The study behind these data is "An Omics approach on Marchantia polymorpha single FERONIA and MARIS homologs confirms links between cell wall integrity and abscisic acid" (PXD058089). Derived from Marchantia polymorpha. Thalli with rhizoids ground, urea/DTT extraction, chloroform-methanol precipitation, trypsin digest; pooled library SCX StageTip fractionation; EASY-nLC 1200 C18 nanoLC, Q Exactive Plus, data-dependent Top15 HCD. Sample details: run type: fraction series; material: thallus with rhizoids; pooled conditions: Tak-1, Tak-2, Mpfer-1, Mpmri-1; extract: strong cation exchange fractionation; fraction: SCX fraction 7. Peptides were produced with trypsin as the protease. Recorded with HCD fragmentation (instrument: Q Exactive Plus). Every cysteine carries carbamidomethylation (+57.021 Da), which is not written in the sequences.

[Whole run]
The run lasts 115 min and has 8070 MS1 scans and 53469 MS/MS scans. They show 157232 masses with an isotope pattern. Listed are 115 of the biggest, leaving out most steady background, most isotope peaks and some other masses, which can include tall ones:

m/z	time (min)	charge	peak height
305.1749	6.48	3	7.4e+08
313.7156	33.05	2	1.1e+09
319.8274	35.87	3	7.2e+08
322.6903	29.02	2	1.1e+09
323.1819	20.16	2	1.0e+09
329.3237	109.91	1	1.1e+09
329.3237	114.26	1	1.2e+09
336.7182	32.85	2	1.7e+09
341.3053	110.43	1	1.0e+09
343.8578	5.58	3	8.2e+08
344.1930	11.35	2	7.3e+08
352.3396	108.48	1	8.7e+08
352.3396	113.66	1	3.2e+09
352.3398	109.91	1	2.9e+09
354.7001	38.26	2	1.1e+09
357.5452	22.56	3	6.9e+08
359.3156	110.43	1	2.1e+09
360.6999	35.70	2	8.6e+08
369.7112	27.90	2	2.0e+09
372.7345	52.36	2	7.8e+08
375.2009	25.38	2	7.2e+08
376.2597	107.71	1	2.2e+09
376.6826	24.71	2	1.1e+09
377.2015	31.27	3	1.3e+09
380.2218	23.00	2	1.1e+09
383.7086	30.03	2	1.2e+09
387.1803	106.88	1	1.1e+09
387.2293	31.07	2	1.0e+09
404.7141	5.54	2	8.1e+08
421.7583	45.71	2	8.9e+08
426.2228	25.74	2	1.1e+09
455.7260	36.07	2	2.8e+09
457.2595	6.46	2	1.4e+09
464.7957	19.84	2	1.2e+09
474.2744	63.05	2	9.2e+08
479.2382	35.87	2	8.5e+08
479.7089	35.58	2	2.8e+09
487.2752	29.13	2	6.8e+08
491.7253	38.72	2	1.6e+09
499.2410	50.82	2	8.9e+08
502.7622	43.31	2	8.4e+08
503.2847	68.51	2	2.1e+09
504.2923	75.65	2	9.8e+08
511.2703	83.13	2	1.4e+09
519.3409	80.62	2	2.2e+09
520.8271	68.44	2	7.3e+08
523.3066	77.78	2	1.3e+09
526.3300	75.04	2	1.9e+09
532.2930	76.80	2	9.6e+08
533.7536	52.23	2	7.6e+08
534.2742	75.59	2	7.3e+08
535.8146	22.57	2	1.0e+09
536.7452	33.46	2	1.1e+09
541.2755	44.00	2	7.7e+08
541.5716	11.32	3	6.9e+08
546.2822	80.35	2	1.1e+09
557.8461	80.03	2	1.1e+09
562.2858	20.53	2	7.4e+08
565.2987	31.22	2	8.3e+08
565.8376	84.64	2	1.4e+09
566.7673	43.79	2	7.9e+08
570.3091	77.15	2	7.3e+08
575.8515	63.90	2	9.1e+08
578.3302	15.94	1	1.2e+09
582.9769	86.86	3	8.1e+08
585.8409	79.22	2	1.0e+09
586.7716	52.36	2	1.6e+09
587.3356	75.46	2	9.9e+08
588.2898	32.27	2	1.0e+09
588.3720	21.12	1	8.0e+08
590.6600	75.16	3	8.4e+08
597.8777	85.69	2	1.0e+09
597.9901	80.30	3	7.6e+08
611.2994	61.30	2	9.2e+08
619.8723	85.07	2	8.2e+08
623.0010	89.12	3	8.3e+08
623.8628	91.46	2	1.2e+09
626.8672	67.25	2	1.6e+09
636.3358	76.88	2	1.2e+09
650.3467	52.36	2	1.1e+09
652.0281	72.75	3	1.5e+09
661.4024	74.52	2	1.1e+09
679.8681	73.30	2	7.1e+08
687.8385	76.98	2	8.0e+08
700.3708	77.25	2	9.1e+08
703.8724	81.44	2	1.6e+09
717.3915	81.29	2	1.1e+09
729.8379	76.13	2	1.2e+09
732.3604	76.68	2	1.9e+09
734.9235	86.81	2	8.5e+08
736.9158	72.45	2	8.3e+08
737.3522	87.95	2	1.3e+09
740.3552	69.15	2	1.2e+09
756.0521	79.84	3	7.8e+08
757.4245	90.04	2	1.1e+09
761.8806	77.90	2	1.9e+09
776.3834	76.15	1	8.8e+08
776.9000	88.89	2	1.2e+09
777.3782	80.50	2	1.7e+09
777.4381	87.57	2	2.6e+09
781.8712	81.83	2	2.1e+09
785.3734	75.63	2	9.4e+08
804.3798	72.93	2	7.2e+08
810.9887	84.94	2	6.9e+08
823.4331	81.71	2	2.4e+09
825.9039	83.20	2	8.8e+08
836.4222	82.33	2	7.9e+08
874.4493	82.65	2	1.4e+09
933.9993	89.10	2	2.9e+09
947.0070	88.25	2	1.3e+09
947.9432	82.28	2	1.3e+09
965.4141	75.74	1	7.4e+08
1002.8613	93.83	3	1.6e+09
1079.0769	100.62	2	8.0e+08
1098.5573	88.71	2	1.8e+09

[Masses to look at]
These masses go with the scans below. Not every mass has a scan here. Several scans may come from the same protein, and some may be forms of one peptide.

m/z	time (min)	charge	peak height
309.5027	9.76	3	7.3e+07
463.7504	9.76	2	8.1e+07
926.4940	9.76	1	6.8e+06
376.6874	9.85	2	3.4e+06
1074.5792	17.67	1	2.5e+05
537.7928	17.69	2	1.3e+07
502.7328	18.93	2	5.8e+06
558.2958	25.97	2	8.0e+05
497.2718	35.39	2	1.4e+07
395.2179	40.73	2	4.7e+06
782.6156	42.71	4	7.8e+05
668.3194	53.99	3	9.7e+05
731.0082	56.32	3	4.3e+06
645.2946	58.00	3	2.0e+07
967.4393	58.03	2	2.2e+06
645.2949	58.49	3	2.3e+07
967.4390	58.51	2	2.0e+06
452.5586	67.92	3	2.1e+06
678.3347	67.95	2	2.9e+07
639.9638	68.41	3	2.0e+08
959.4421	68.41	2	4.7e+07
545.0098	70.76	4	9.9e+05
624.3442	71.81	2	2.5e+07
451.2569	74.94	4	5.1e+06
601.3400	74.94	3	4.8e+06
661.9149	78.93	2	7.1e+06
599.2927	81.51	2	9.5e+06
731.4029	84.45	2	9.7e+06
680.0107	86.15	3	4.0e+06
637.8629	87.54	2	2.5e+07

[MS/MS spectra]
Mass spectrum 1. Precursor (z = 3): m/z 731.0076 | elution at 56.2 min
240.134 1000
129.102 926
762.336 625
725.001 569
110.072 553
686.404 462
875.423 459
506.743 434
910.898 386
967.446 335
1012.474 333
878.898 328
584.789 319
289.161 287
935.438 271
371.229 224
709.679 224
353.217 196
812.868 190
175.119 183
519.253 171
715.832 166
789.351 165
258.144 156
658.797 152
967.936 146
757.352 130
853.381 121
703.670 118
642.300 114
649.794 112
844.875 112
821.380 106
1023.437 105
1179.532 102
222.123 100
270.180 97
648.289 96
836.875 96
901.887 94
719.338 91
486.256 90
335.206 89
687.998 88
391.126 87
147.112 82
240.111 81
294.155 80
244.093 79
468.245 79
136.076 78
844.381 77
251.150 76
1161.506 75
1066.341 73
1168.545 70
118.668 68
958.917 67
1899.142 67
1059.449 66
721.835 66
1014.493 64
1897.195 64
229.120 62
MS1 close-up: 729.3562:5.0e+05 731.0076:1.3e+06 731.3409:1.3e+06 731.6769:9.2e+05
Fragment ions: 175.12 [y(1)], 289.16 [y(2)], 519.25 [y(4)], 648.29 [y(5)], 762.34 [y(6)], 875.42 [y(7)], 1012.47 [y(8)], 506.74 [y(8)(2+)], 584.79 [y(10)(2+)], 642.30 [y(11)(2+)], 715.83 [y(12)(2+)], 789.35 [y(13)(2+)], 853.38 [y(14)(2+)], 910.90 [y(15)(2+)], 967.45 [y(16)(2+)], 258.14 [b(2)], 371.23 [b(3)], 486.26 [b(4)], 1023.44 [b(8)], 1179.53 [b(10)], 658.80 [b(11)(2+)], 836.88 [b(14)(2+)], 757.35 [y(13)-CH4SO(2+)], 821.38 [y(14)-CH4SO(2+)], 844.38 [y(14)-H2O(2+)], 844.88 [y(14)-NH3(2+)], 901.89 [y(15)-H2O(2+)], 935.44 [y(16)-CH4SO(2+)], 958.92 [y(16)-NH3(2+)], 240.13 [b(2)-H2O], 353.22 [b(3)-H2O], 468.25 [b(4)-H2O], 1161.51 [b(10)-H2O], 649.79 [b(11)-H2O(2+)], 878.90 [b(15)-NH3(2+)], 725.00 [prec-H2O(3+)], 229.12 [int(ID)], 244.09 [int(DQ)], 251.15 [int(HI)], 294.16 [int(GVH)], 391.13 [int(DQM(ox))], 110.07 [immonium H]
Ranked matches:
#1 EKIDQM(ox)FDGVHINETENR (very high, 99%)

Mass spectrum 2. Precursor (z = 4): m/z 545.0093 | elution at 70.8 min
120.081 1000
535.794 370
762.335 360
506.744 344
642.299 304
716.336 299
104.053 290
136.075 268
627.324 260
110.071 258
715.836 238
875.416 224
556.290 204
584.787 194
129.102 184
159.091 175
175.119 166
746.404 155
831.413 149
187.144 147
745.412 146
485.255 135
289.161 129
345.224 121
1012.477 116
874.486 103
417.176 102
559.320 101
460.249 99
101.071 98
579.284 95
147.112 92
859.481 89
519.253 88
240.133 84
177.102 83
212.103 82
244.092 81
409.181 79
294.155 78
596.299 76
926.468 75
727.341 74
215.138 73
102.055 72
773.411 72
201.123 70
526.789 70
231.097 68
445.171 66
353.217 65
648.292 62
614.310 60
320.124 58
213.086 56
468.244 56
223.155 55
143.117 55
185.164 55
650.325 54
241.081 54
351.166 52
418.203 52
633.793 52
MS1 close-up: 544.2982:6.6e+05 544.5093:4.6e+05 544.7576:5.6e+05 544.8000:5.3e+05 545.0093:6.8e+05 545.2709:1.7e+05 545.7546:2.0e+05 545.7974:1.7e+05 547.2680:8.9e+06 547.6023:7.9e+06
Fragment ions: 175.12 [y(1)], 289.16 [y(2)], 418.20 [y(3)], 519.25 [y(4)], 648.29 [y(5)], 762.34 [y(6)], 875.42 [y(7)], 1012.48 [y(8)], 506.74 [y(8)(2+)], 584.79 [y(10)(2+)], 642.30 [y(11)(2+)], 715.84 [y(12)(2+)], 614.31 [b(5)], 633.79 [y(11)-NH3(2+)], 240.13 [b(2)-H2O], 353.22 [b(3)-H2O], 468.24 [b(4)-H2O], 596.30 [b(5)-H2O], 727.34 [b(6)-H2O], 102.06 [a(1)], 213.09 [int(ET-H2O)], 231.10 [int(ET)], 244.09 [int(DQ)], 294.16 [int(GVH)], 320.12 [int(FDG)], 409.18 [int(DGVH)], 101.07 [immonium Q], 104.05 [immonium M], 110.07 [immonium H], 120.08 [immonium F], 716.34 [y(12)(2+)+i]
Ranked matches:
#1 EKIDQMFDGVHINETENR as its M+2 isotope (very high, 99%)

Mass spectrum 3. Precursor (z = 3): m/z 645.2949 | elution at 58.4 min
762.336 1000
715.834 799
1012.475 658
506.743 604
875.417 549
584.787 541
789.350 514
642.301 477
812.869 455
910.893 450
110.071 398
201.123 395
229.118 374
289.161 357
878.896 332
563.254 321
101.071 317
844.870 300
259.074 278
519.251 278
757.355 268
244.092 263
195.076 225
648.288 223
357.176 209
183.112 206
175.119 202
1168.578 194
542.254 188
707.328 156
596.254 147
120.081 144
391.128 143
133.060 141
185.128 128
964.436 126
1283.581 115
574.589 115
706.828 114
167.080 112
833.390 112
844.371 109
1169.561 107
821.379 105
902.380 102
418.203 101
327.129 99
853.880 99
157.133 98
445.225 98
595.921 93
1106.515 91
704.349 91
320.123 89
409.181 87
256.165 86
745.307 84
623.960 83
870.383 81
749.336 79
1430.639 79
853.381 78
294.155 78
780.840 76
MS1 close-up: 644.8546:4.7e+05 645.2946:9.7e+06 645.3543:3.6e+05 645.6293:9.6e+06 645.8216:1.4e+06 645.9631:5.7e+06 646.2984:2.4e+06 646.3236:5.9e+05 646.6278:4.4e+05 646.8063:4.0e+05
Relative to scan 1, this peptide measures about 257.14 Da lighter. Recurring here: scan 1's y(8), y(8)(2+), y(10)(2+), y(11)(2+), y(12)(2+), y(13)(2+), y(14)(2+) and y(15)(2+). Moved by the same mass: that scan's b(4) to 229.12 (b(2) here).
Fragment ions: 175.12 [y(1)], 289.16 [y(2)], 418.20 [y(3)], 519.25 [y(4)], 648.29 [y(5)], 762.34 [y(6)], 875.42 [y(7)], 1012.48 [y(8)], 506.74 [y(8)(2+)], 584.79 [y(10)(2+)], 642.30 [y(11)(2+)], 715.83 [y(12)(2+)], 789.35 [y(13)(2+)], 853.38 [y(14)(2+)], 910.89 [y(15)(2+)], 229.12 [b(2)], 357.18 [b(3)], 745.31 [y(6)-NH3], 706.83 [y(12)-H2O(2+)], 757.36 [y(13)-CH4SO(2+)], 780.84 [y(13)-NH3(2+)], 821.38 [y(14)-CH4SO(2+)], 844.37 [y(14)-H2O(2+)], 844.87 [y(14)-NH3(2+)], 878.90 [y(15)-CH4SO(2+)], 902.38 [y(15)-NH3(2+)], 201.12 [a(2)], 623.96 [prec-CH4SO(3+)], 244.09 [int(DQ)], 294.16 [int(GVH)], 320.12 [int(FDG)], 391.13 [int(DQM(ox))], 409.18 [int(DGVH)], 101.07 [immonium Q], 110.07 [immonium H], 120.08 [immonium F], 707.33 [y(12)-H2O(2+)+i], 853.88 [y(14)(2+)+i]
Ranked matches:
#1 IDQM(ox)FDGVHINETENR (very high, 99%)

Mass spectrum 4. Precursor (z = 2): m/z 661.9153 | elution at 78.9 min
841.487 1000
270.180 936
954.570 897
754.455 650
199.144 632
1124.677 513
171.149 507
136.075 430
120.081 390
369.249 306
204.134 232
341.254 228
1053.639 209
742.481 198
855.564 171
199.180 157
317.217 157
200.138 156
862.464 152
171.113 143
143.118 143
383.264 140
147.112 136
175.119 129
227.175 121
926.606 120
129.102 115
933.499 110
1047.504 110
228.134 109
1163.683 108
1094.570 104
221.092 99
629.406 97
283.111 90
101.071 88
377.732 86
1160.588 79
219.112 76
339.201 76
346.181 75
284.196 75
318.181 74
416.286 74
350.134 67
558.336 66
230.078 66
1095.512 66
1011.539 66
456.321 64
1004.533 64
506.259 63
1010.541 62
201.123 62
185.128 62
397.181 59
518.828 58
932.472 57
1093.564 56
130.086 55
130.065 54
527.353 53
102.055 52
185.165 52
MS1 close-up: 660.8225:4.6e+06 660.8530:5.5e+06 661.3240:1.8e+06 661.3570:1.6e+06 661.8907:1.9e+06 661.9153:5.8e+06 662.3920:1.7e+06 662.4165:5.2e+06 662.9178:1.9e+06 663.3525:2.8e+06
Fragment ions: 175.12 [y(1)], 346.18 [y(3)], 558.34 [y(5)], 754.46 [y(7)], 377.73 [y(7)(2+)], 841.49 [y(8)], 954.57 [y(9)], 1053.64 [y(10)], 1124.68 [y(11)], 199.14 [b(2)], 270.18 [b(3)], 369.25 [b(4)], 171.15 [a(2)], 341.25 [a(4)], 143.12 [int(VA-CO)], 171.11 [int(VA)], 201.12 [int(IS)], 284.20 [int(AVI)], 383.26 [int(VAVI)]
Ranked matches:
#1 VVAVISPVLVGNR (high, 90%)

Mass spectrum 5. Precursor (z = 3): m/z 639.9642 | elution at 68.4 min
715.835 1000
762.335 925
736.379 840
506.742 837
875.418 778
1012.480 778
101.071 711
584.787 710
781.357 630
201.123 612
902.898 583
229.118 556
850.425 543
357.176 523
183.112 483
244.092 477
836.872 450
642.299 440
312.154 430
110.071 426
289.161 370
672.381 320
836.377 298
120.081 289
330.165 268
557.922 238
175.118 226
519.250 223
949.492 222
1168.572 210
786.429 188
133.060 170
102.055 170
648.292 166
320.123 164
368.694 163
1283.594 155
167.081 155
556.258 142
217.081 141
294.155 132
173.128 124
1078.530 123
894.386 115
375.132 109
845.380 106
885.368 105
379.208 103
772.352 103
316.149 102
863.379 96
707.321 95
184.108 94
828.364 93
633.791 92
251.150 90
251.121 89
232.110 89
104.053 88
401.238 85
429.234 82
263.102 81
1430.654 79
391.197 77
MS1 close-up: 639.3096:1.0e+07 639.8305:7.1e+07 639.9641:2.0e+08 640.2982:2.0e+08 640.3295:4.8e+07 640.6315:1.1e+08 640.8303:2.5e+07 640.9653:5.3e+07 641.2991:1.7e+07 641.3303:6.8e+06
Against scan 3, the neutral mass is about 15.99 Da lighter. The peaks in common include scan 3's y(5), y(6), y(7), y(8), y(8)(2+), y(10)(2+), y(11)(2+) and y(12)(2+). Shifted by that mass, divided by the ion's charge: that scan's y(13)(2+) to 781.36, y(14)(2+) to 845.38, y(15)(2+) to 902.90.
Fragment ions: 175.12 [y(1)], 289.16 [y(2)], 519.25 [y(4)], 648.29 [y(5)], 762.34 [y(6)], 875.42 [y(7)], 1012.48 [y(8)], 506.74 [y(8)(2+)], 1168.57 [y(10)], 584.79 [y(10)(2+)], 1283.59 [y(11)], 642.30 [y(11)(2+)], 1430.65 [y(12)], 715.84 [y(12)(2+)], 781.36 [y(13)(2+)], 845.38 [y(14)(2+)], 902.90 [y(15)(2+)], 229.12 [b(2)], 357.18 [b(3)], 251.12 [y(4)-H2O(2+)], 633.79 [y(11)-NH3(2+)], 707.32 [y(12)-NH3(2+)], 772.35 [y(13)-H2O(2+)], 836.38 [y(14)-H2O(2+)], 836.87 [y(14)-NH3(2+)], 894.39 [y(15)-NH3(2+)], 863.38 [b(15)-H2O(2+)], 201.12 [a(2)], 244.09 [int(DQ)], 251.15 [int(HI)], 263.10 [int(FD)], 294.16 [int(GVH)], 320.12 [int(FDG)], 375.13 [int(DQM)], 101.07 [immonium Q], 102.06 [immonium E], 104.05 [immonium M], 110.07 [immonium H], 120.08 [immonium F]
Ranked matches:
#1 IDQMFDGVHINETENR (very high, 99%)

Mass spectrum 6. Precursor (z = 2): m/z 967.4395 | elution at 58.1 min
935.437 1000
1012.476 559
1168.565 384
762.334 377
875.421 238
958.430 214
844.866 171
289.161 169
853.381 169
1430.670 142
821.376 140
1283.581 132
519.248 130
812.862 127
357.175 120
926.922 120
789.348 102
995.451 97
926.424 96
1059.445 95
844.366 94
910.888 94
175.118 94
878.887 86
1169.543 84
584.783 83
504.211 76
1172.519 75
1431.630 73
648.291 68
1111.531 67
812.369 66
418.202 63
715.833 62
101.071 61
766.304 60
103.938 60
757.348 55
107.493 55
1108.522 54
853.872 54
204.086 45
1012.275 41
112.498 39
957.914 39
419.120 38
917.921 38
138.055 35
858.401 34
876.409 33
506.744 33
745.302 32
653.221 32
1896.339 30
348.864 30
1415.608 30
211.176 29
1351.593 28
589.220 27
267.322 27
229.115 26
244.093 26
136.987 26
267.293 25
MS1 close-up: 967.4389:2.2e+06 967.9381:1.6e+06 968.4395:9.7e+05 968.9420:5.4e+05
Same neutral mass as scan 3, at another charge and at about the same time. Recurring here: scan 3's y(7), y(8), y(8)(2+), y(10)(2+), y(12)(2+), y(13)(2+), y(14)(2+) and y(15)(2+).
Fragment ions: 175.12 [y(1)], 289.16 [y(2)], 418.20 [y(3)], 519.25 [y(4)], 648.29 [y(5)], 762.33 [y(6)], 875.42 [y(7)], 1012.48 [y(8)], 506.74 [y(8)(2+)], 1111.53 [y(9)], 1168.57 [y(10)], 584.78 [y(10)(2+)], 1283.58 [y(11)], 1430.67 [y(12)], 715.83 [y(12)(2+)], 789.35 [y(13)(2+)], 853.38 [y(14)(2+)], 910.89 [y(15)(2+)], 229.12 [b(2)], 357.18 [b(3)], 504.21 [b(4)], 766.30 [b(6)], 1059.45 [b(9)], 1172.52 [b(10)], 1415.61 [b(12)], 745.30 [y(6)-NH3], 858.40 [y(7)-NH3], 995.45 [y(8)-NH3], 757.35 [y(13)-CH4SO(2+)], 821.38 [y(14)-CH4SO(2+)], 844.37 [y(14)-H2O(2+)], 844.87 [y(14)-NH3(2+)], 878.89 [y(15)-CH4SO(2+)], 935.44 [prec-CH4SO(2+)], 958.43 [prec-H2O(2+)], 244.09 [int(DQ)], 101.07 [immonium Q]
Ranked matches:
#1 IDQM(ox)FDGVHINETENR (very high, 99%)

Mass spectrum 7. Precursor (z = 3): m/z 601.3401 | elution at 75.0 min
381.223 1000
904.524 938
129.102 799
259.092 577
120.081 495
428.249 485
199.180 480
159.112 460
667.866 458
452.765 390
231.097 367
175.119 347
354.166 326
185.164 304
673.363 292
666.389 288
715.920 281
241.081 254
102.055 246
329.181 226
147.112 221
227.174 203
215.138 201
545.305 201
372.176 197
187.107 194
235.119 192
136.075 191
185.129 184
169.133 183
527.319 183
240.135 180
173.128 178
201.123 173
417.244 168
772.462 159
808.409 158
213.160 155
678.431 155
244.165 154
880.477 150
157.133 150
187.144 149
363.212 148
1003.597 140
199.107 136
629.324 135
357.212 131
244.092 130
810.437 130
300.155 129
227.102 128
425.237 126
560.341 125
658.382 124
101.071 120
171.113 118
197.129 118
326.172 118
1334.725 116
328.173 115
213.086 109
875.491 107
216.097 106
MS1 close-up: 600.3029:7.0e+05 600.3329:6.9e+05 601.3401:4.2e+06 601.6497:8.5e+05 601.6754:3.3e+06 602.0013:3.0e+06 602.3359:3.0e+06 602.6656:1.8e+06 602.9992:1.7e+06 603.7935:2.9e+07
Fragment ions: 147.11 [y(1)], 381.22 [y(3)], 678.43 [y(6)], 904.52 [y(8)], 452.77 [y(8)(2+)], 1003.60 [y(9)], 666.39 [y(12)(2+)], 715.92 [y(13)(2+)], 772.46 [y(14)(2+)], 259.09 [b(2)], 372.18 [b(3)], 129.10 [y(1)-H2O], 363.21 [y(3)-H2O], 241.08 [b(2)-H2O], 354.17 [b(3)-H2O], 880.48 [b(8)-H2O], 102.06 [a(1)], 231.10 [a(2)], 300.16 [int(VAE)], 326.17 [int(VPE)], 329.18 [int(AEK)], 357.21 [int(EKV)], 428.25 [int(VAEK)]
Ranked matches:
#1 EELVAEKVPEALIPHK (very high, 99%)

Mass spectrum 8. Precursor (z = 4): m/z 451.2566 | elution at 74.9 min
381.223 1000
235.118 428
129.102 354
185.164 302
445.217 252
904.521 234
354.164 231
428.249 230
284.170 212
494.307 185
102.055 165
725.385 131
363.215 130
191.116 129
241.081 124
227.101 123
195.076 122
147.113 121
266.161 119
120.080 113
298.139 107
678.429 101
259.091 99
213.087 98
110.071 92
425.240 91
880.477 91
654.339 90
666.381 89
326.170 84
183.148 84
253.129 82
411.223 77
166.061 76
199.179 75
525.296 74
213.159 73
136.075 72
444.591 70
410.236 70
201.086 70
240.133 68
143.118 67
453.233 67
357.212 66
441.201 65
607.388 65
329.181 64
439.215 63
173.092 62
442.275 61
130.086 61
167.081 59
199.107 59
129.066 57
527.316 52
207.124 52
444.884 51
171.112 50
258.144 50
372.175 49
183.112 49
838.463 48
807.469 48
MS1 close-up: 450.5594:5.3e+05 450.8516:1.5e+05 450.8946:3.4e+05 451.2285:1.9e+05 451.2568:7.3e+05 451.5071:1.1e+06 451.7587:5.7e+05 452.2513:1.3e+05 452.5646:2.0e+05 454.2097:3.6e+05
The same neutral mass as scan 7, at another charge and at about the same time. The peaks in common include that scan's b(2), b(3), y(1), y(3), y(6), y(8) and y(12)(2+).
Fragment ions: 147.11 [y(1)], 284.17 [y(2)], 381.22 [y(3)], 191.12 [y(3)(2+)], 494.31 [y(4)], 607.39 [y(5)], 678.43 [y(6)], 807.47 [y(7)], 904.52 [y(8)], 666.38 [y(12)(2+)], 444.59 [y(12)(3+)], 259.09 [b(2)], 372.18 [b(3)], 129.10 [y(1)-H2O], 130.09 [y(1)-NH3], 266.16 [y(2)-H2O], 363.22 [y(3)-H2O], 241.08 [b(2)-H2O], 354.16 [b(3)-H2O], 453.23 [b(4)-H2O], 880.48 [b(8)-H2O], 102.06 [a(1)], 143.12 [int(VA-CO)], 171.11 [int(VA)], 173.09 [int(AE-CO)], 185.16 [int(LV-CO)], 199.11 [int(PE-CO)], 201.09 [int(AE)], 207.12 [int(PH-CO)], 213.16 [int(LV)], 227.10 [int(PE)], 235.12 [int(PH)], 240.13 [int(EK-H2O)], 258.14 [int(EK)], 298.14 [int(PEA)], 326.17 [int(VPE)], 329.18 [int(AEK)], 357.21 [int(EKV)], 411.22 [int(PEAL)], 428.25 [int(VAEK)], 110.07 [immonium H]
Ranked matches:
#1 EELVAEKVPEALIPHK (very high, 99%)

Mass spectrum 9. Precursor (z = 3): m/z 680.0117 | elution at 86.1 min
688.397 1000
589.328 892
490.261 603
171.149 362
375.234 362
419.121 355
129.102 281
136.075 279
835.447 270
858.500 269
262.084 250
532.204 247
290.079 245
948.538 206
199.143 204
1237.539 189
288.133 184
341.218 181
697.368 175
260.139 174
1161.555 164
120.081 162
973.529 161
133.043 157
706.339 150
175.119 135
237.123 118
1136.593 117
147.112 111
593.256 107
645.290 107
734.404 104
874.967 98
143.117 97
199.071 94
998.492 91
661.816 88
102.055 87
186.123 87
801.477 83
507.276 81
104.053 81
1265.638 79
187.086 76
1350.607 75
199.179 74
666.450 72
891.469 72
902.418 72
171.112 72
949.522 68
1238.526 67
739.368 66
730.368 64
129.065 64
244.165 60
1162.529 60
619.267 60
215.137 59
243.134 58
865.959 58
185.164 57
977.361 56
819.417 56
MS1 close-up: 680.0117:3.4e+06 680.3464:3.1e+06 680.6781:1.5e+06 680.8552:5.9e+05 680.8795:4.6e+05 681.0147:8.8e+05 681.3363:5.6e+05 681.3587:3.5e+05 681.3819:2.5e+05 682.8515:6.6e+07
Fragment ions: 175.12 [y(1)], 375.23 [y(3)], 490.26 [y(4)], 589.33 [y(5)], 688.40 [y(6)], 801.48 [y(7)], 858.50 [y(8)], 973.53 [y(9)], 1136.59 [y(10)], 1265.64 [y(11)], 697.37 [y(12)(2+)], 874.97 [y(15)(2+)], 290.08 [b(2)], 419.12 [b(3)], 532.20 [b(4)], 645.29 [b(5)], 902.42 [b(7)], 1237.54 [b(10)], 619.27 [b(10)(2+)], 1350.61 [b(11)], 237.12 [y(4)-NH3(2+)], 865.96 [y(15)-H2O(2+)], 133.04 [a(1)], 262.08 [a(2)], 143.12 [int(GI-CO)], 171.11 [int(GI)], 171.15 [int(VV-CO)], 199.14 [int(VV)], 215.14 [int(EL-CO)], 243.13 [int(EL)], 102.06 [immonium E], 136.08 [immonium Y]
Ranked matches:
#1 CEELIKEYDGIVVDLSR (very high, 99%)

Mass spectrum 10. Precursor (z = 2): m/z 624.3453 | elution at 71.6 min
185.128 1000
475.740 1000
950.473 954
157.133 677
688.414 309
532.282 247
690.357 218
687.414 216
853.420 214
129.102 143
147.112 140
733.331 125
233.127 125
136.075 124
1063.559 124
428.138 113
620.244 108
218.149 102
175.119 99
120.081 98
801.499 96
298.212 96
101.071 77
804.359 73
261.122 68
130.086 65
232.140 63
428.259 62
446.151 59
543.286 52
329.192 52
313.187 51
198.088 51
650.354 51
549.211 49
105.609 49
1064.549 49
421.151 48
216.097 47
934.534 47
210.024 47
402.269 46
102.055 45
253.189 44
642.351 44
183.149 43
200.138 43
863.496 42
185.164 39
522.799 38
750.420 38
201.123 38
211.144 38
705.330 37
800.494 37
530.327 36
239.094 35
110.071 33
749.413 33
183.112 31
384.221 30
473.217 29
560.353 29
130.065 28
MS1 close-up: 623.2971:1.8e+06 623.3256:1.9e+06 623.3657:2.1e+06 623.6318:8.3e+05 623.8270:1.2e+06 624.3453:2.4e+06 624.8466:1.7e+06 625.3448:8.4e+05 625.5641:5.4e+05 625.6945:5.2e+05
Fragment ions: 147.11 [y(1)], 218.15 [y(2)], 402.27 [y(4)], 530.33 [y(5)], 690.36 [y(6)], 853.42 [y(7)], 950.47 [y(8)], 475.74 [y(8)(2+)], 1063.56 [y(9)], 532.28 [y(9)(2+)], 185.13 [b(2)], 298.21 [b(3)], 129.10 [y(1)-H2O], 130.09 [y(1)-NH3], 200.14 [y(2)-H2O], 201.12 [y(2)-NH3], 157.13 [a(2)], 183.15 [int(LP-CO)], 211.14 [int(LP)], 233.13 [int(PY-CO)], 261.12 [int(PY)], 313.19 [int(QAL)], 384.22 [int(QALA)], 421.15 [int(PYC)], 473.22 [int(CQAL)], 549.21 [int(PYCQ)], 620.24 [int(PYCQA)], 733.33 [int(PYCQAL)], 101.07 [immonium Q], 136.08 [immonium Y]
Ranked matches:
#1 AILPYCQALAK (very high, 99%)

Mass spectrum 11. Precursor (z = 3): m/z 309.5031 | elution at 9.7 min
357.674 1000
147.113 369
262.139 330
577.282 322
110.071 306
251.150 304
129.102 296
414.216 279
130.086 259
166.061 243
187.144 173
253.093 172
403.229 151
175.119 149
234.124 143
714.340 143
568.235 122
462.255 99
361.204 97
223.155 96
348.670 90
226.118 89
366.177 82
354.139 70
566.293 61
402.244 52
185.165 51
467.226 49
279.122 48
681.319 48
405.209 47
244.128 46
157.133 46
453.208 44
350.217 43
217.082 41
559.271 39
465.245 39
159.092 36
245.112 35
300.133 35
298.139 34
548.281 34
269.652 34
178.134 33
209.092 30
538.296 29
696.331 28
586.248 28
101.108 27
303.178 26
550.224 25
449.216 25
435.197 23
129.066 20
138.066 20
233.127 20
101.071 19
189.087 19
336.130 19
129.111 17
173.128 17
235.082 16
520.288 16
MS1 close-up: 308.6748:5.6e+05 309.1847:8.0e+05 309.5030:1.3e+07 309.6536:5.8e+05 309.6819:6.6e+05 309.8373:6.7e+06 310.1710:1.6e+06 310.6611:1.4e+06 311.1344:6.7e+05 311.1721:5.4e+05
Fragment ions: 147.11 [y(1)], 262.14 [y(2)], 361.20 [y(3)], 462.26 [y(4)], 577.28 [y(5)], 714.34 [y(6)], 357.67 [y(6)(2+)], 414.22 [y(7)(2+)], 350.22 [b(3)], 465.25 [b(4)], 233.13 [b(4)(2+)], 566.29 [b(5)], 129.10 [y(1)-H2O], 130.09 [y(1)-NH3], 244.13 [y(2)-H2O], 245.11 [y(2)-NH3], 559.27 [y(5)-H2O], 696.33 [y(6)-H2O], 348.67 [y(6)-H2O(2+)], 405.21 [y(7)-H2O(2+)], 548.28 [b(5)-H2O], 185.17 [a(2)], 538.30 [a(5)], 189.09 [int(DT-CO)], 217.08 [int(DT)], 223.16 [int(IH-CO)], 251.15 [int(IH)], 253.09 [int(HD)], 336.13 [int(HDT-H2O)], 354.14 [int(HDT)], 366.18 [int(IHD)], 453.21 [int(HDTV)], 467.23 [int(IHDT)], 101.11 [immonium K], 110.07 [immonium H]
Ranked matches:
#1 VIHDTVDK (very high, 99%)

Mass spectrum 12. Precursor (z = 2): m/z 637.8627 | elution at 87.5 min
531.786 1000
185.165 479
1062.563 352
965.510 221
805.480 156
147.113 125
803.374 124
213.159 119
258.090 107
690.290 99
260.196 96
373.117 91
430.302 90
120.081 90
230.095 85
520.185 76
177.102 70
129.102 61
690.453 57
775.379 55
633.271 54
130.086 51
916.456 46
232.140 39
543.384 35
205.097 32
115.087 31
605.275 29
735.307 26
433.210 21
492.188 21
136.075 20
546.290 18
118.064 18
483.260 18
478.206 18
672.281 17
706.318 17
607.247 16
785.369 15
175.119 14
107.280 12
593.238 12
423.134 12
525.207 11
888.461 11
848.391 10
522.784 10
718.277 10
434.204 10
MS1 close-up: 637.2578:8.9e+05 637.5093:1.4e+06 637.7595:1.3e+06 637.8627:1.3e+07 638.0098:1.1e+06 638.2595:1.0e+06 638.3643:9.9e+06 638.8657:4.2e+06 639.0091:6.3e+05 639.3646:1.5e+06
Fragment ions: 147.11 [y(1)], 260.20 [y(2)], 430.30 [y(4)], 543.38 [y(5)], 690.45 [y(6)], 805.48 [y(7)], 965.51 [y(8)], 483.26 [y(8)(2+)], 1062.56 [y(9)], 531.79 [y(9)(2+)], 213.16 [b(2)], 129.10 [y(1)-H2O], 130.09 [y(1)-NH3], 522.78 [y(9)-H2O(2+)], 185.17 [a(2)], 230.10 [int(PC-CO)], 258.09 [int(PC)], 373.12 [int(PCD)], 423.13 [int(CDF)], 433.21 [int(DFIG)], 520.19 [int(PCDF)], 633.27 [int(PCDFI)], 690.29 [int(PCDFIG)], 120.08 [immonium F]
Ranked matches:
#1 VIPCDFIGIIK (very high, 99%)

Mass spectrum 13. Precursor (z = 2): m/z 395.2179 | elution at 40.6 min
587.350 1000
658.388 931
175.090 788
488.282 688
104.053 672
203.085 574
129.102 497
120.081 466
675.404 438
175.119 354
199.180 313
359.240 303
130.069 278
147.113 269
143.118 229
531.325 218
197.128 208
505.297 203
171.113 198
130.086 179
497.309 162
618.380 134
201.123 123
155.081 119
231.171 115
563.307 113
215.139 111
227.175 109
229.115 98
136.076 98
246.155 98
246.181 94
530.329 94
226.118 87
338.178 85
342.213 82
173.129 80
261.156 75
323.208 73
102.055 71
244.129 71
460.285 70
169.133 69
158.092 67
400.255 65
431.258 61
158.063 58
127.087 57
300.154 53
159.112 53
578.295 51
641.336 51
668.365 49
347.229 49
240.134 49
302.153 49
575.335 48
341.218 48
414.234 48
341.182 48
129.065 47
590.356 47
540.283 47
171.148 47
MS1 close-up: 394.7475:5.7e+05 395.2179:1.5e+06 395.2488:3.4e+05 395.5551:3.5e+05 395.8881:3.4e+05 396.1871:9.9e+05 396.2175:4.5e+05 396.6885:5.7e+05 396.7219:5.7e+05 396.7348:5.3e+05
Fragment ions: 175.12 [y(1)], 246.16 [y(2)], 359.24 [y(3)], 488.28 [y(4)], 587.35 [y(5)], 658.39 [y(6)], 203.09 [b(2)], 302.15 [b(3)], 158.09 [y(1)-NH3], 342.21 [y(3)-NH3], 175.09 [a(2)], 143.12 [int(AV-CO)], 171.11 [int(AV)], 300.15 [int(AVE)], 102.06 [immonium E], 104.05 [immonium M]
Ranked matches:
#1 MAVELAR (very high, 99%)

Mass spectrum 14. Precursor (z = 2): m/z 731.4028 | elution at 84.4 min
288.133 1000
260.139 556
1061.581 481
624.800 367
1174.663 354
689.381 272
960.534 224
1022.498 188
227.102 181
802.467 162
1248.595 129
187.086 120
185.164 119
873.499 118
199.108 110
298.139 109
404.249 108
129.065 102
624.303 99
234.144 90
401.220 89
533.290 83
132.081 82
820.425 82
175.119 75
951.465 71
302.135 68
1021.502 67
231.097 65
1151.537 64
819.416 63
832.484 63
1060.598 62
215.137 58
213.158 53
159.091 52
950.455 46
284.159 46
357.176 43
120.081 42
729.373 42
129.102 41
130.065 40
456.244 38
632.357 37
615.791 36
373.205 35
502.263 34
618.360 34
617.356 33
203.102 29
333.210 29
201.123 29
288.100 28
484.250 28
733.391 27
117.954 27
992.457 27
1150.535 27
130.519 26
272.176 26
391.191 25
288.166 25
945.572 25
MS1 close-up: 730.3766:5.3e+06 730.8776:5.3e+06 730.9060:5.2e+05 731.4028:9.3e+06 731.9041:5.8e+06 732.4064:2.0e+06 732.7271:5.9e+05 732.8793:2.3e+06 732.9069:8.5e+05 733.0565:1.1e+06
Fragment ions: 234.14 [y(2)], 333.21 [y(3)], 404.25 [y(4)], 533.29 [y(5)], 632.36 [y(6)], 689.38 [y(7)], 802.47 [y(8)], 873.50 [y(9)], 960.53 [y(10)], 1061.58 [y(11)], 1174.66 [y(12)], 288.13 [b(2)], 401.22 [b(3)], 502.26 [b(4)], 129.10 [y(1)-H2O], 484.25 [b(4)-H2O], 260.14 [a(2)], 215.14 [int(IT)], 357.18 [int(GVEA)], 373.21 [int(ITSA)], 159.09 [immonium W]
Ranked matches:
#1 TWITSALGVEAVSK (very high, 99%)

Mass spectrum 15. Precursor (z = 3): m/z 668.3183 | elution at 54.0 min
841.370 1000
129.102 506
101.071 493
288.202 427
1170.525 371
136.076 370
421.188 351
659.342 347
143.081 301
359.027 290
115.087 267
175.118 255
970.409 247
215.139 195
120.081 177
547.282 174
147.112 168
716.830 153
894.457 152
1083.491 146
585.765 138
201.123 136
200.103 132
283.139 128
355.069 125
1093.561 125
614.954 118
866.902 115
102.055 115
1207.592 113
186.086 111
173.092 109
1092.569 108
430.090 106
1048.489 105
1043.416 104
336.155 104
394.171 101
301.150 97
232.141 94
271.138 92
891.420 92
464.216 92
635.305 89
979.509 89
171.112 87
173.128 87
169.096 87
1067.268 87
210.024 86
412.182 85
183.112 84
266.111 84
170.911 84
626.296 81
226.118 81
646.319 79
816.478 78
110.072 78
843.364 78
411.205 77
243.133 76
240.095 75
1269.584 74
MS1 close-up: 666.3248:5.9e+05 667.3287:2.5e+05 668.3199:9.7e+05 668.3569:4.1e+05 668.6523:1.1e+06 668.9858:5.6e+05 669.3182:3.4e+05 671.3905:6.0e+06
Fragment ions: 175.12 [y(1)], 232.14 [y(2)], 841.37 [y(7)], 421.19 [y(7)(2+)], 970.41 [y(8)], 1083.49 [y(9)], 1170.53 [y(10)], 585.77 [y(10)(2+)], 1269.58 [y(11)], 635.31 [y(11)(2+)], 716.83 [y(12)(2+)], 866.90 [y(16)(2+)], 143.08 [b(2)], 271.14 [b(3)], 412.18 [y(7)-H2O(2+)], 626.30 [y(11)-H2O(2+)], 115.09 [a(2)], 173.09 [int(AT)], 173.13 [int(SL-CO)], 183.11 [int(SL-H2O)], 186.09 [int(QG)], 200.10 [int(AQ)], 201.12 [int(SL)], 215.14 [int(LE-CO)], 243.13 [int(LE)], 301.15 [int(GATA)], 336.16 [int(TAY)], 101.07 [immonium Q], 102.06 [immonium E], 110.07 [immonium H], 136.08 [immonium Y]
Ranked matches:
#1 AAQGATAYVSLEPCNHTGR (very high, 99%)

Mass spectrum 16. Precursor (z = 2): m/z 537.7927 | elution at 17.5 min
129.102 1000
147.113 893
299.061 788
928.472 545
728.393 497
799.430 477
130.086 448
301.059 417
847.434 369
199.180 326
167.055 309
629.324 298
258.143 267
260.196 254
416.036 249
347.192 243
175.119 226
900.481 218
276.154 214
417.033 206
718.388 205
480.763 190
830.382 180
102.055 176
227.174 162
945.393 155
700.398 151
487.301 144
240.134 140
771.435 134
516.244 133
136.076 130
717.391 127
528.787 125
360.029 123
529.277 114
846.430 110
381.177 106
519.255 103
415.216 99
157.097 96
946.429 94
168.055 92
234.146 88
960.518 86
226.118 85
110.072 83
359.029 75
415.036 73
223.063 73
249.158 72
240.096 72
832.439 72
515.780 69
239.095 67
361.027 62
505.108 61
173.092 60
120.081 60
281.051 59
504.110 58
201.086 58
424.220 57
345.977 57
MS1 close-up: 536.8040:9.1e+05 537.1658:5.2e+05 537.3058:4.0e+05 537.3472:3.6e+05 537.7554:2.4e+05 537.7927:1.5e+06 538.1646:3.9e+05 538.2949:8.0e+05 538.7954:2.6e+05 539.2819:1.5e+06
Fragment ions: 147.11 [y(1)], 276.15 [y(2)], 347.19 [y(3)], 516.24 [b(4)], 629.32 [b(5)], 728.39 [b(6)], 799.43 [b(7)], 928.47 [b(8)], 129.10 [y(1)-H2O], 130.09 [y(1)-NH3], 258.14 [y(2)-H2O], 700.40 [a(6)], 771.44 [a(7)], 900.48 [a(8)], 528.79 [prec-H2O(2+)], 529.28 [prec-NH3(2+)], 102.06 [immonium E]
Ranked matches:
#1 TREELVAEK (very high, 99%)

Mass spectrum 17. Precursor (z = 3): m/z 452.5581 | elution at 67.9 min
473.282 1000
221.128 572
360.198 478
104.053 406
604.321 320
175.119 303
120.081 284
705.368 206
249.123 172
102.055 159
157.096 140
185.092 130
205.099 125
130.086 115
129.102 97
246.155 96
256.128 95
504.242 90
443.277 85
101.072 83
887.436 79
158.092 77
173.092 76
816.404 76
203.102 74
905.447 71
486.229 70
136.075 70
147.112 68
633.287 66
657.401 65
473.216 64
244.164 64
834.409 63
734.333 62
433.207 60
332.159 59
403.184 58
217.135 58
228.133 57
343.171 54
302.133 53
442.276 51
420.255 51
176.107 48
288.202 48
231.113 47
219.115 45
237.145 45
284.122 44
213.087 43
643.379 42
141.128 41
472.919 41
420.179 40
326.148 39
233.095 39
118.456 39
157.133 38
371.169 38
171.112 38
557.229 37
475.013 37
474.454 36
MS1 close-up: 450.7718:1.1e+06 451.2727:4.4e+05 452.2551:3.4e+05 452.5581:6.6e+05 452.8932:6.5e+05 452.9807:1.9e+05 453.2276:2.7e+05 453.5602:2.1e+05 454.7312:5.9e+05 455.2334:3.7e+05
Fragment ions: 175.12 [y(1)], 246.16 [y(2)], 360.20 [y(3)], 473.28 [y(4)], 237.15 [y(4)(2+)], 604.32 [y(5)], 705.37 [y(6)], 834.41 [y(7)], 905.45 [y(8)], 249.12 [b(2)], 158.09 [y(1)-NH3], 343.17 [y(3)-NH3], 816.40 [y(7)-H2O], 887.44 [y(8)-H2O], 231.11 [b(2)-H2O], 332.16 [b(3)-H2O], 433.21 [b(4)-H2O], 504.24 [b(5)-H2O], 633.29 [b(6)-H2O], 734.33 [b(7)-H2O], 221.13 [a(2)], 173.09 [int(TA)], 185.09 [int(TT-H2O)], 203.10 [int(TT)], 205.10 [int(TM-CO)], 228.13 [int(LN)], 233.10 [int(TM)], 284.12 [int(TAE-H2O)], 302.13 [int(TAE)], 403.18 [int(TTAE)], 102.06 [immonium E], 104.05 [immonium M], 120.08 [immonium F]
Ranked matches:
#1 TFTTAETMLNAR (very high, 99%)

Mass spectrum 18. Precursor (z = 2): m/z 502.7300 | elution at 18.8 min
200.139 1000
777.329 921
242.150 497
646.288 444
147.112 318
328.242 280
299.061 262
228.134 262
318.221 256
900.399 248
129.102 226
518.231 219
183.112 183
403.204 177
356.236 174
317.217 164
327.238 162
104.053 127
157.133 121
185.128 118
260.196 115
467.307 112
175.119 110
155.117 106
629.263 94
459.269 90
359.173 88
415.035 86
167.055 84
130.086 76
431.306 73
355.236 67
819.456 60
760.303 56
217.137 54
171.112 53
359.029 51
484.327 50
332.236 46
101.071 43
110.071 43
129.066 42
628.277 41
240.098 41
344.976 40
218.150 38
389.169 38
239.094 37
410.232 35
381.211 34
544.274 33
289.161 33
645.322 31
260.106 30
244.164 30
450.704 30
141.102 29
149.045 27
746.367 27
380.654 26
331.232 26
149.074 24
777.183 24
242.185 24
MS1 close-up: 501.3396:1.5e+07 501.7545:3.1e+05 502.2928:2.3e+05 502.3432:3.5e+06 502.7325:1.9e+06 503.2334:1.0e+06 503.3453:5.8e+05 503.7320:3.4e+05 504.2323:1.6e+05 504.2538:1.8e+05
Fragment ions: 175.12 [y(1)], 289.16 [y(2)], 403.20 [y(3)], 518.23 [y(4)], 646.29 [y(5)], 777.33 [y(6)], 389.17 [y(6)(2+)], 228.13 [b(2)], 359.17 [b(3)], 628.28 [y(5)-H2O], 629.26 [y(5)-NH3], 760.30 [y(6)-NH3], 380.65 [y(6)-NH3(2+)], 200.14 [a(2)], 260.11 [int(MQ)], 101.07 [immonium Q], 104.05 [immonium M]
Ranked matches:
#1 NLMQDNNR (high, 90%)

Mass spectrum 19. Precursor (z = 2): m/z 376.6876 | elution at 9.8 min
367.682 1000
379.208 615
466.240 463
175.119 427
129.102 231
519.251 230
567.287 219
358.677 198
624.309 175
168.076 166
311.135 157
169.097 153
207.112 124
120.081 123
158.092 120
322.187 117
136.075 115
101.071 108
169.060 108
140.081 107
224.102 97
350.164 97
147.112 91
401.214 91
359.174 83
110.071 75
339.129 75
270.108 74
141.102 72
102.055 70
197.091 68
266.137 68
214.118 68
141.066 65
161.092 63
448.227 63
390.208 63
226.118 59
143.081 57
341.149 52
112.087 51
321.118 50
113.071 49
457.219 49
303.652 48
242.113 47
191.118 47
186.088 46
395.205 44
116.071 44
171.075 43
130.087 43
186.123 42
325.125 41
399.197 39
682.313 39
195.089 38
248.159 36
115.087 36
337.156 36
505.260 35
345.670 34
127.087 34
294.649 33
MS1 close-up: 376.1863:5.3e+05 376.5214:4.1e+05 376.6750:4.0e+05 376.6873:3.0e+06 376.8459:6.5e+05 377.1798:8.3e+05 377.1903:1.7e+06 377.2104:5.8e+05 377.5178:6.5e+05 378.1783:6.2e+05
Fragment ions: 175.12 [y(1)], 322.19 [y(2)], 379.21 [y(3)], 466.24 [y(4)], 567.29 [y(5)], 624.31 [y(6)], 186.09 [b(2)], 448.23 [y(4)-H2O], 303.65 [y(6)-H2O(2+)], 168.08 [b(2)-H2O], 169.06 [b(2)-NH3], 270.11 [b(3)-NH3], 101.07 [a(1)], 158.09 [a(2)], 367.68 [prec-H2O(2+)], 112.09 [immonium R-NH3], 120.08 [immonium F]
Ranked matches:
#1 QGTSGFR (very high, 99%)

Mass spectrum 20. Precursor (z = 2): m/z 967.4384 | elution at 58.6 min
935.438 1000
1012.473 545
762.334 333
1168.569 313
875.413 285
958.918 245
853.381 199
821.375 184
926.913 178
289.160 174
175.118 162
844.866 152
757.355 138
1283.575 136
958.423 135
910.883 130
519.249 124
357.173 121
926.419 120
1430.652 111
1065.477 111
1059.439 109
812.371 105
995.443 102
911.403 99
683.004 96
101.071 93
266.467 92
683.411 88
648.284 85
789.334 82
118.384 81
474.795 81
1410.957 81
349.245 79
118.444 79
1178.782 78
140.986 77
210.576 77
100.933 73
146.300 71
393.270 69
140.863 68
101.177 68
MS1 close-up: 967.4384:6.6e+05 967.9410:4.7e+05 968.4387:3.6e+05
The same neutral mass as scan 3, at another charge and at about the same time. Shared peaks include scan 3's y(4), y(5), y(6), y(7), y(8), y(13)(2+), y(14)(2+) and y(15)(2+).
Fragment ions: 175.12 [y(1)], 289.16 [y(2)], 519.25 [y(4)], 648.28 [y(5)], 762.33 [y(6)], 875.41 [y(7)], 1012.47 [y(8)], 1168.57 [y(10)], 1283.58 [y(11)], 1430.65 [y(12)], 789.33 [y(13)(2+)], 853.38 [y(14)(2+)], 910.88 [y(15)(2+)], 357.17 [b(3)], 1059.44 [b(9)], 995.44 [y(8)-NH3], 821.38 [y(14)-CH4SO(2+)], 844.87 [y(14)-NH3(2+)], 935.44 [prec-CH4SO(2+)], 958.42 [prec-H2O(2+)], 958.92 [prec-NH3(2+)], 101.07 [immonium Q]
Ranked matches:
#1 IDQM(ox)FDGVHINETENR (very high, 99%)

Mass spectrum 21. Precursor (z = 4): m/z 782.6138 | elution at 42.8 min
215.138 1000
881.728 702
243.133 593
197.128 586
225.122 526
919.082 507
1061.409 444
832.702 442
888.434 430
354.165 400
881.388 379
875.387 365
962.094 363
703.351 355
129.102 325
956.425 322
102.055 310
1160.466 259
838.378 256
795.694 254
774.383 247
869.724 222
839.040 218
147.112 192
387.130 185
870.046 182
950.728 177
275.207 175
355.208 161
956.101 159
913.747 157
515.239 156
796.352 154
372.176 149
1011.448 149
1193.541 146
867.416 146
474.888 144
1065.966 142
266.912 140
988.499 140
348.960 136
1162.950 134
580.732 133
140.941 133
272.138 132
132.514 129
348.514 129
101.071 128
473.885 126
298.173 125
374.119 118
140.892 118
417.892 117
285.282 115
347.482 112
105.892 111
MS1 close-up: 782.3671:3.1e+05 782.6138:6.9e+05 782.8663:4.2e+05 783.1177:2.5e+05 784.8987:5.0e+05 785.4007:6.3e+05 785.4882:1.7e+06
Fragment ions: 147.11 [y(1)], 275.21 [y(2)], 703.35 [y(6)], 774.38 [y(7)], 888.43 [y(8)], 795.69 [y(22)(3+)], 838.38 [y(23)(3+)], 881.39 [y(24)(3+)], 919.08 [y(25)(3+)], 962.09 [y(26)(3+)], 243.13 [b(2)], 372.18 [b(3)], 870.05 [b(24)(3+)], 129.10 [y(1)-H2O], 225.12 [b(2)-H2O], 354.17 [b(3)-H2O], 796.35 [b(14)-H2O(2+)], 102.06 [a(1)], 215.14 [a(2)], 101.07 [immonium Q], 881.73 [y(24)(3+)+i]
Ranked matches:
#1 ELELEQEQEEHGASKGEESVNAPSDEKK as its M+1 isotope (high, 85%)
#2 another sequence or form (very low, 15%)

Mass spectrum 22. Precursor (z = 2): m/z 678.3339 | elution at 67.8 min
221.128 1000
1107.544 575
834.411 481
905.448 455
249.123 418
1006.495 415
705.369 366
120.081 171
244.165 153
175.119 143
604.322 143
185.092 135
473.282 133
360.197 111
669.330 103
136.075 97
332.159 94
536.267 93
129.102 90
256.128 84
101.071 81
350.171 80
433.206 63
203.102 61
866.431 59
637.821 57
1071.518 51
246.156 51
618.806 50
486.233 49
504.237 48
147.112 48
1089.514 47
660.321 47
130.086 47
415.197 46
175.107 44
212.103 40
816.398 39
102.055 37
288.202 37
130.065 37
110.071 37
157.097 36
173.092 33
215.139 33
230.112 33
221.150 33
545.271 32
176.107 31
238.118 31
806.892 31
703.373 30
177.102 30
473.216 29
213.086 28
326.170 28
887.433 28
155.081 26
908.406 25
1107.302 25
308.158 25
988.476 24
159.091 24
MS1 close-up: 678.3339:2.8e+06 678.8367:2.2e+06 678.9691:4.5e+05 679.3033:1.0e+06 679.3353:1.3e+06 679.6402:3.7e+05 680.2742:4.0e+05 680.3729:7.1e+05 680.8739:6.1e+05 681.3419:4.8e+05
Same neutral mass as scan 17, at another charge and at about the same time. Recurring here: scan 17's y(1), y(2), y(3), y(4), y(5), y(6), y(7) and y(8).
Fragment ions: 175.12 [y(1)], 246.16 [y(2)], 360.20 [y(3)], 473.28 [y(4)], 604.32 [y(5)], 705.37 [y(6)], 834.41 [y(7)], 905.45 [y(8)], 1006.50 [y(9)], 1107.54 [y(10)], 249.12 [b(2)], 350.17 [b(3)], 816.40 [y(7)-H2O], 887.43 [y(8)-H2O], 988.48 [y(9)-H2O], 545.27 [y(10)-H2O(2+)], 618.81 [y(11)-H2O(2+)], 332.16 [b(3)-H2O], 433.21 [b(4)-H2O], 221.13 [a(2)], 669.33 [prec-H2O(2+)], 155.08 [int(TA-H2O)], 173.09 [int(TA)], 175.11 [int(TT-CO)], 185.09 [int(TT-H2O)], 203.10 [int(TT)], 102.06 [immonium E], 120.08 [immonium F]
Ranked matches:
#1 TFTTAETMLNAR (very high, 99%)

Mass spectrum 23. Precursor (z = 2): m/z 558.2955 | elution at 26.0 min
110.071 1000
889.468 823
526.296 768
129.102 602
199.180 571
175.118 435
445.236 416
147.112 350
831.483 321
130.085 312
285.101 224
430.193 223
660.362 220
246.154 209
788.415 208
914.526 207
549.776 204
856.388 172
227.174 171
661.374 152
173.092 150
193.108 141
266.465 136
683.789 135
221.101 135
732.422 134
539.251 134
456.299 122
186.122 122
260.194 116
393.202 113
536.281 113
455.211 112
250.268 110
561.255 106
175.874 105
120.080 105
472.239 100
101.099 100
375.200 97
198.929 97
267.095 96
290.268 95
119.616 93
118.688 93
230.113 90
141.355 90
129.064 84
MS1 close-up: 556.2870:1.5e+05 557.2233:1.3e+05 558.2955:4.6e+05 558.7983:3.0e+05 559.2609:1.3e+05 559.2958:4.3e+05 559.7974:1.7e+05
Fragment ions: 147.11 [y(1)], 260.19 [y(2)], 661.37 [y(6)], 732.42 [y(7)], 831.48 [y(8)], 285.10 [b(2)], 455.21 [b(4)], 856.39 [b(8)], 129.10 [y(1)-H2O], 130.09 [y(1)-NH3], 914.53 [y(9)-CH4SO], 221.10 [b(2)-CH4SO], 267.10 [b(2)-H2O], 526.30 [prec-CH4SO(2+)], 549.78 [prec-NH3(2+)], 110.07 [immonium H]
Ranked matches:
#1 HM(ox)VAVSTNLK (very high, 98%)

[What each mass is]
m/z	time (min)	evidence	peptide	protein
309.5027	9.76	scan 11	VIHDTVDK	Glucose-6-phosphate isomerase (A0A176WKM1)
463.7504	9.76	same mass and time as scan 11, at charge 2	VIHDTVDK	Glucose-6-phosphate isomerase (A0A176WKM1)
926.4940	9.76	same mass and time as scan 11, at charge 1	VIHDTVDK	Glucose-6-phosphate isomerase (A0A176WKM1)
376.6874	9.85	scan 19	QGTSGFR	Riboflavin biosynthesis protein PYRD, chloroplastic (A0A2R6XMA8)
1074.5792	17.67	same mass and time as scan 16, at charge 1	TREELVAEK	Glucose-6-phosphate isomerase (A0A176WKM1)
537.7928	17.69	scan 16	TREELVAEK	Glucose-6-phosphate isomerase (A0A176WKM1)
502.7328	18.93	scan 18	NLMQDNNR	Glucose-6-phosphate isomerase (A0A176WKM1)
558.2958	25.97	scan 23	HM(ox)VAVSTNLK	Glucose-6-phosphate isomerase (A0A176WKM1)
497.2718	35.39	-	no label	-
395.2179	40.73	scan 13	MAVELAR	Riboflavin biosynthesis protein PYRD, chloroplastic (A0A2R6XMA8)
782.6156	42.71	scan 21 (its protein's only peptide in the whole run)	ELELEQEQEEHGASKGEESVNAPSDEKK as its M+1 isotope	Calmodulin-binding domain-containing protein (A0AAF6AMZ3) (rests on one peptide)
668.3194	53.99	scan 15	AAQGATAYVSLEPCNHTGR	Riboflavin biosynthesis protein PYRD, chloroplastic (A0A2R6XMA8)
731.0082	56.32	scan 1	EKIDQM(ox)FDGVHINETENR	Glucose-6-phosphate isomerase (A0A176WKM1)
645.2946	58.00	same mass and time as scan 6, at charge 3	IDQM(ox)FDGVHINETENR	Glucose-6-phosphate isomerase (A0A176WKM1)
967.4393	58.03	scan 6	IDQM(ox)FDGVHINETENR	Glucose-6-phosphate isomerase (A0A176WKM1)
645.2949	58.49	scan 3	IDQM(ox)FDGVHINETENR	Glucose-6-phosphate isomerase (A0A176WKM1)
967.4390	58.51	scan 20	IDQM(ox)FDGVHINETENR	Glucose-6-phosphate isomerase (A0A176WKM1)
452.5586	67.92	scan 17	TFTTAETMLNAR	Glucose-6-phosphate isomerase (A0A176WKM1)
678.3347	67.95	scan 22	TFTTAETMLNAR	Glucose-6-phosphate isomerase (A0A176WKM1)
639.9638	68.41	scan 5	IDQMFDGVHINETENR	Glucose-6-phosphate isomerase (A0A176WKM1)
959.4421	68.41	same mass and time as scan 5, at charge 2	IDQMFDGVHINETENR	Glucose-6-phosphate isomerase (A0A176WKM1)
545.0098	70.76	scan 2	EKIDQMFDGVHINETENR as its M+2 isotope	Glucose-6-phosphate isomerase (A0A176WKM1)
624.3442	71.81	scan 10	AILPYCQALAK	Glucose-6-phosphate isomerase (A0A176WKM1)
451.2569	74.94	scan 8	EELVAEKVPEALIPHK	Glucose-6-phosphate isomerase (A0A176WKM1)
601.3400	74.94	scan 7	EELVAEKVPEALIPHK	Glucose-6-phosphate isomerase (A0A176WKM1)
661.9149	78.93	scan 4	VVAVISPVLVGNR	Riboflavin biosynthesis protein PYRD, chloroplastic (A0A2R6XMA8)
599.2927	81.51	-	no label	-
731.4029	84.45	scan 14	TWITSALGVEAVSK	Glucose-6-phosphate isomerase (A0A176WKM1)
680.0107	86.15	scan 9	CEELIKEYDGIVVDLSR	Glucose-6-phosphate isomerase (A0A176WKM1)
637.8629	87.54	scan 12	VIPCDFIGIIK	Glucose-6-phosphate isomerase (A0A176WKM1)

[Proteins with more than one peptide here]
- Scans 1, 2, 3, 5, 6, 7, 8, 9, 10, 11, 12, 14, 16, 17, 18, 20, 22 and 23: 12 peptides of Glucose-6-phosphate isomerase (AXG93_4893s1020, A0A176WKM1). These scans cover residues 107-131, 134-141, 153-170, 291-302, 306-329, 416-426, 479-489 and 523-540 of its 653 residues.
- Scans 4, 13, 15 and 19: 4 peptides of Riboflavin biosynthesis protein PYRD, chloroplastic (MARPO_0008s0021, A0A2R6XMA8). These scans cover residues 78-84, 116-122, 169-187 and 425-437 of its 476 residues.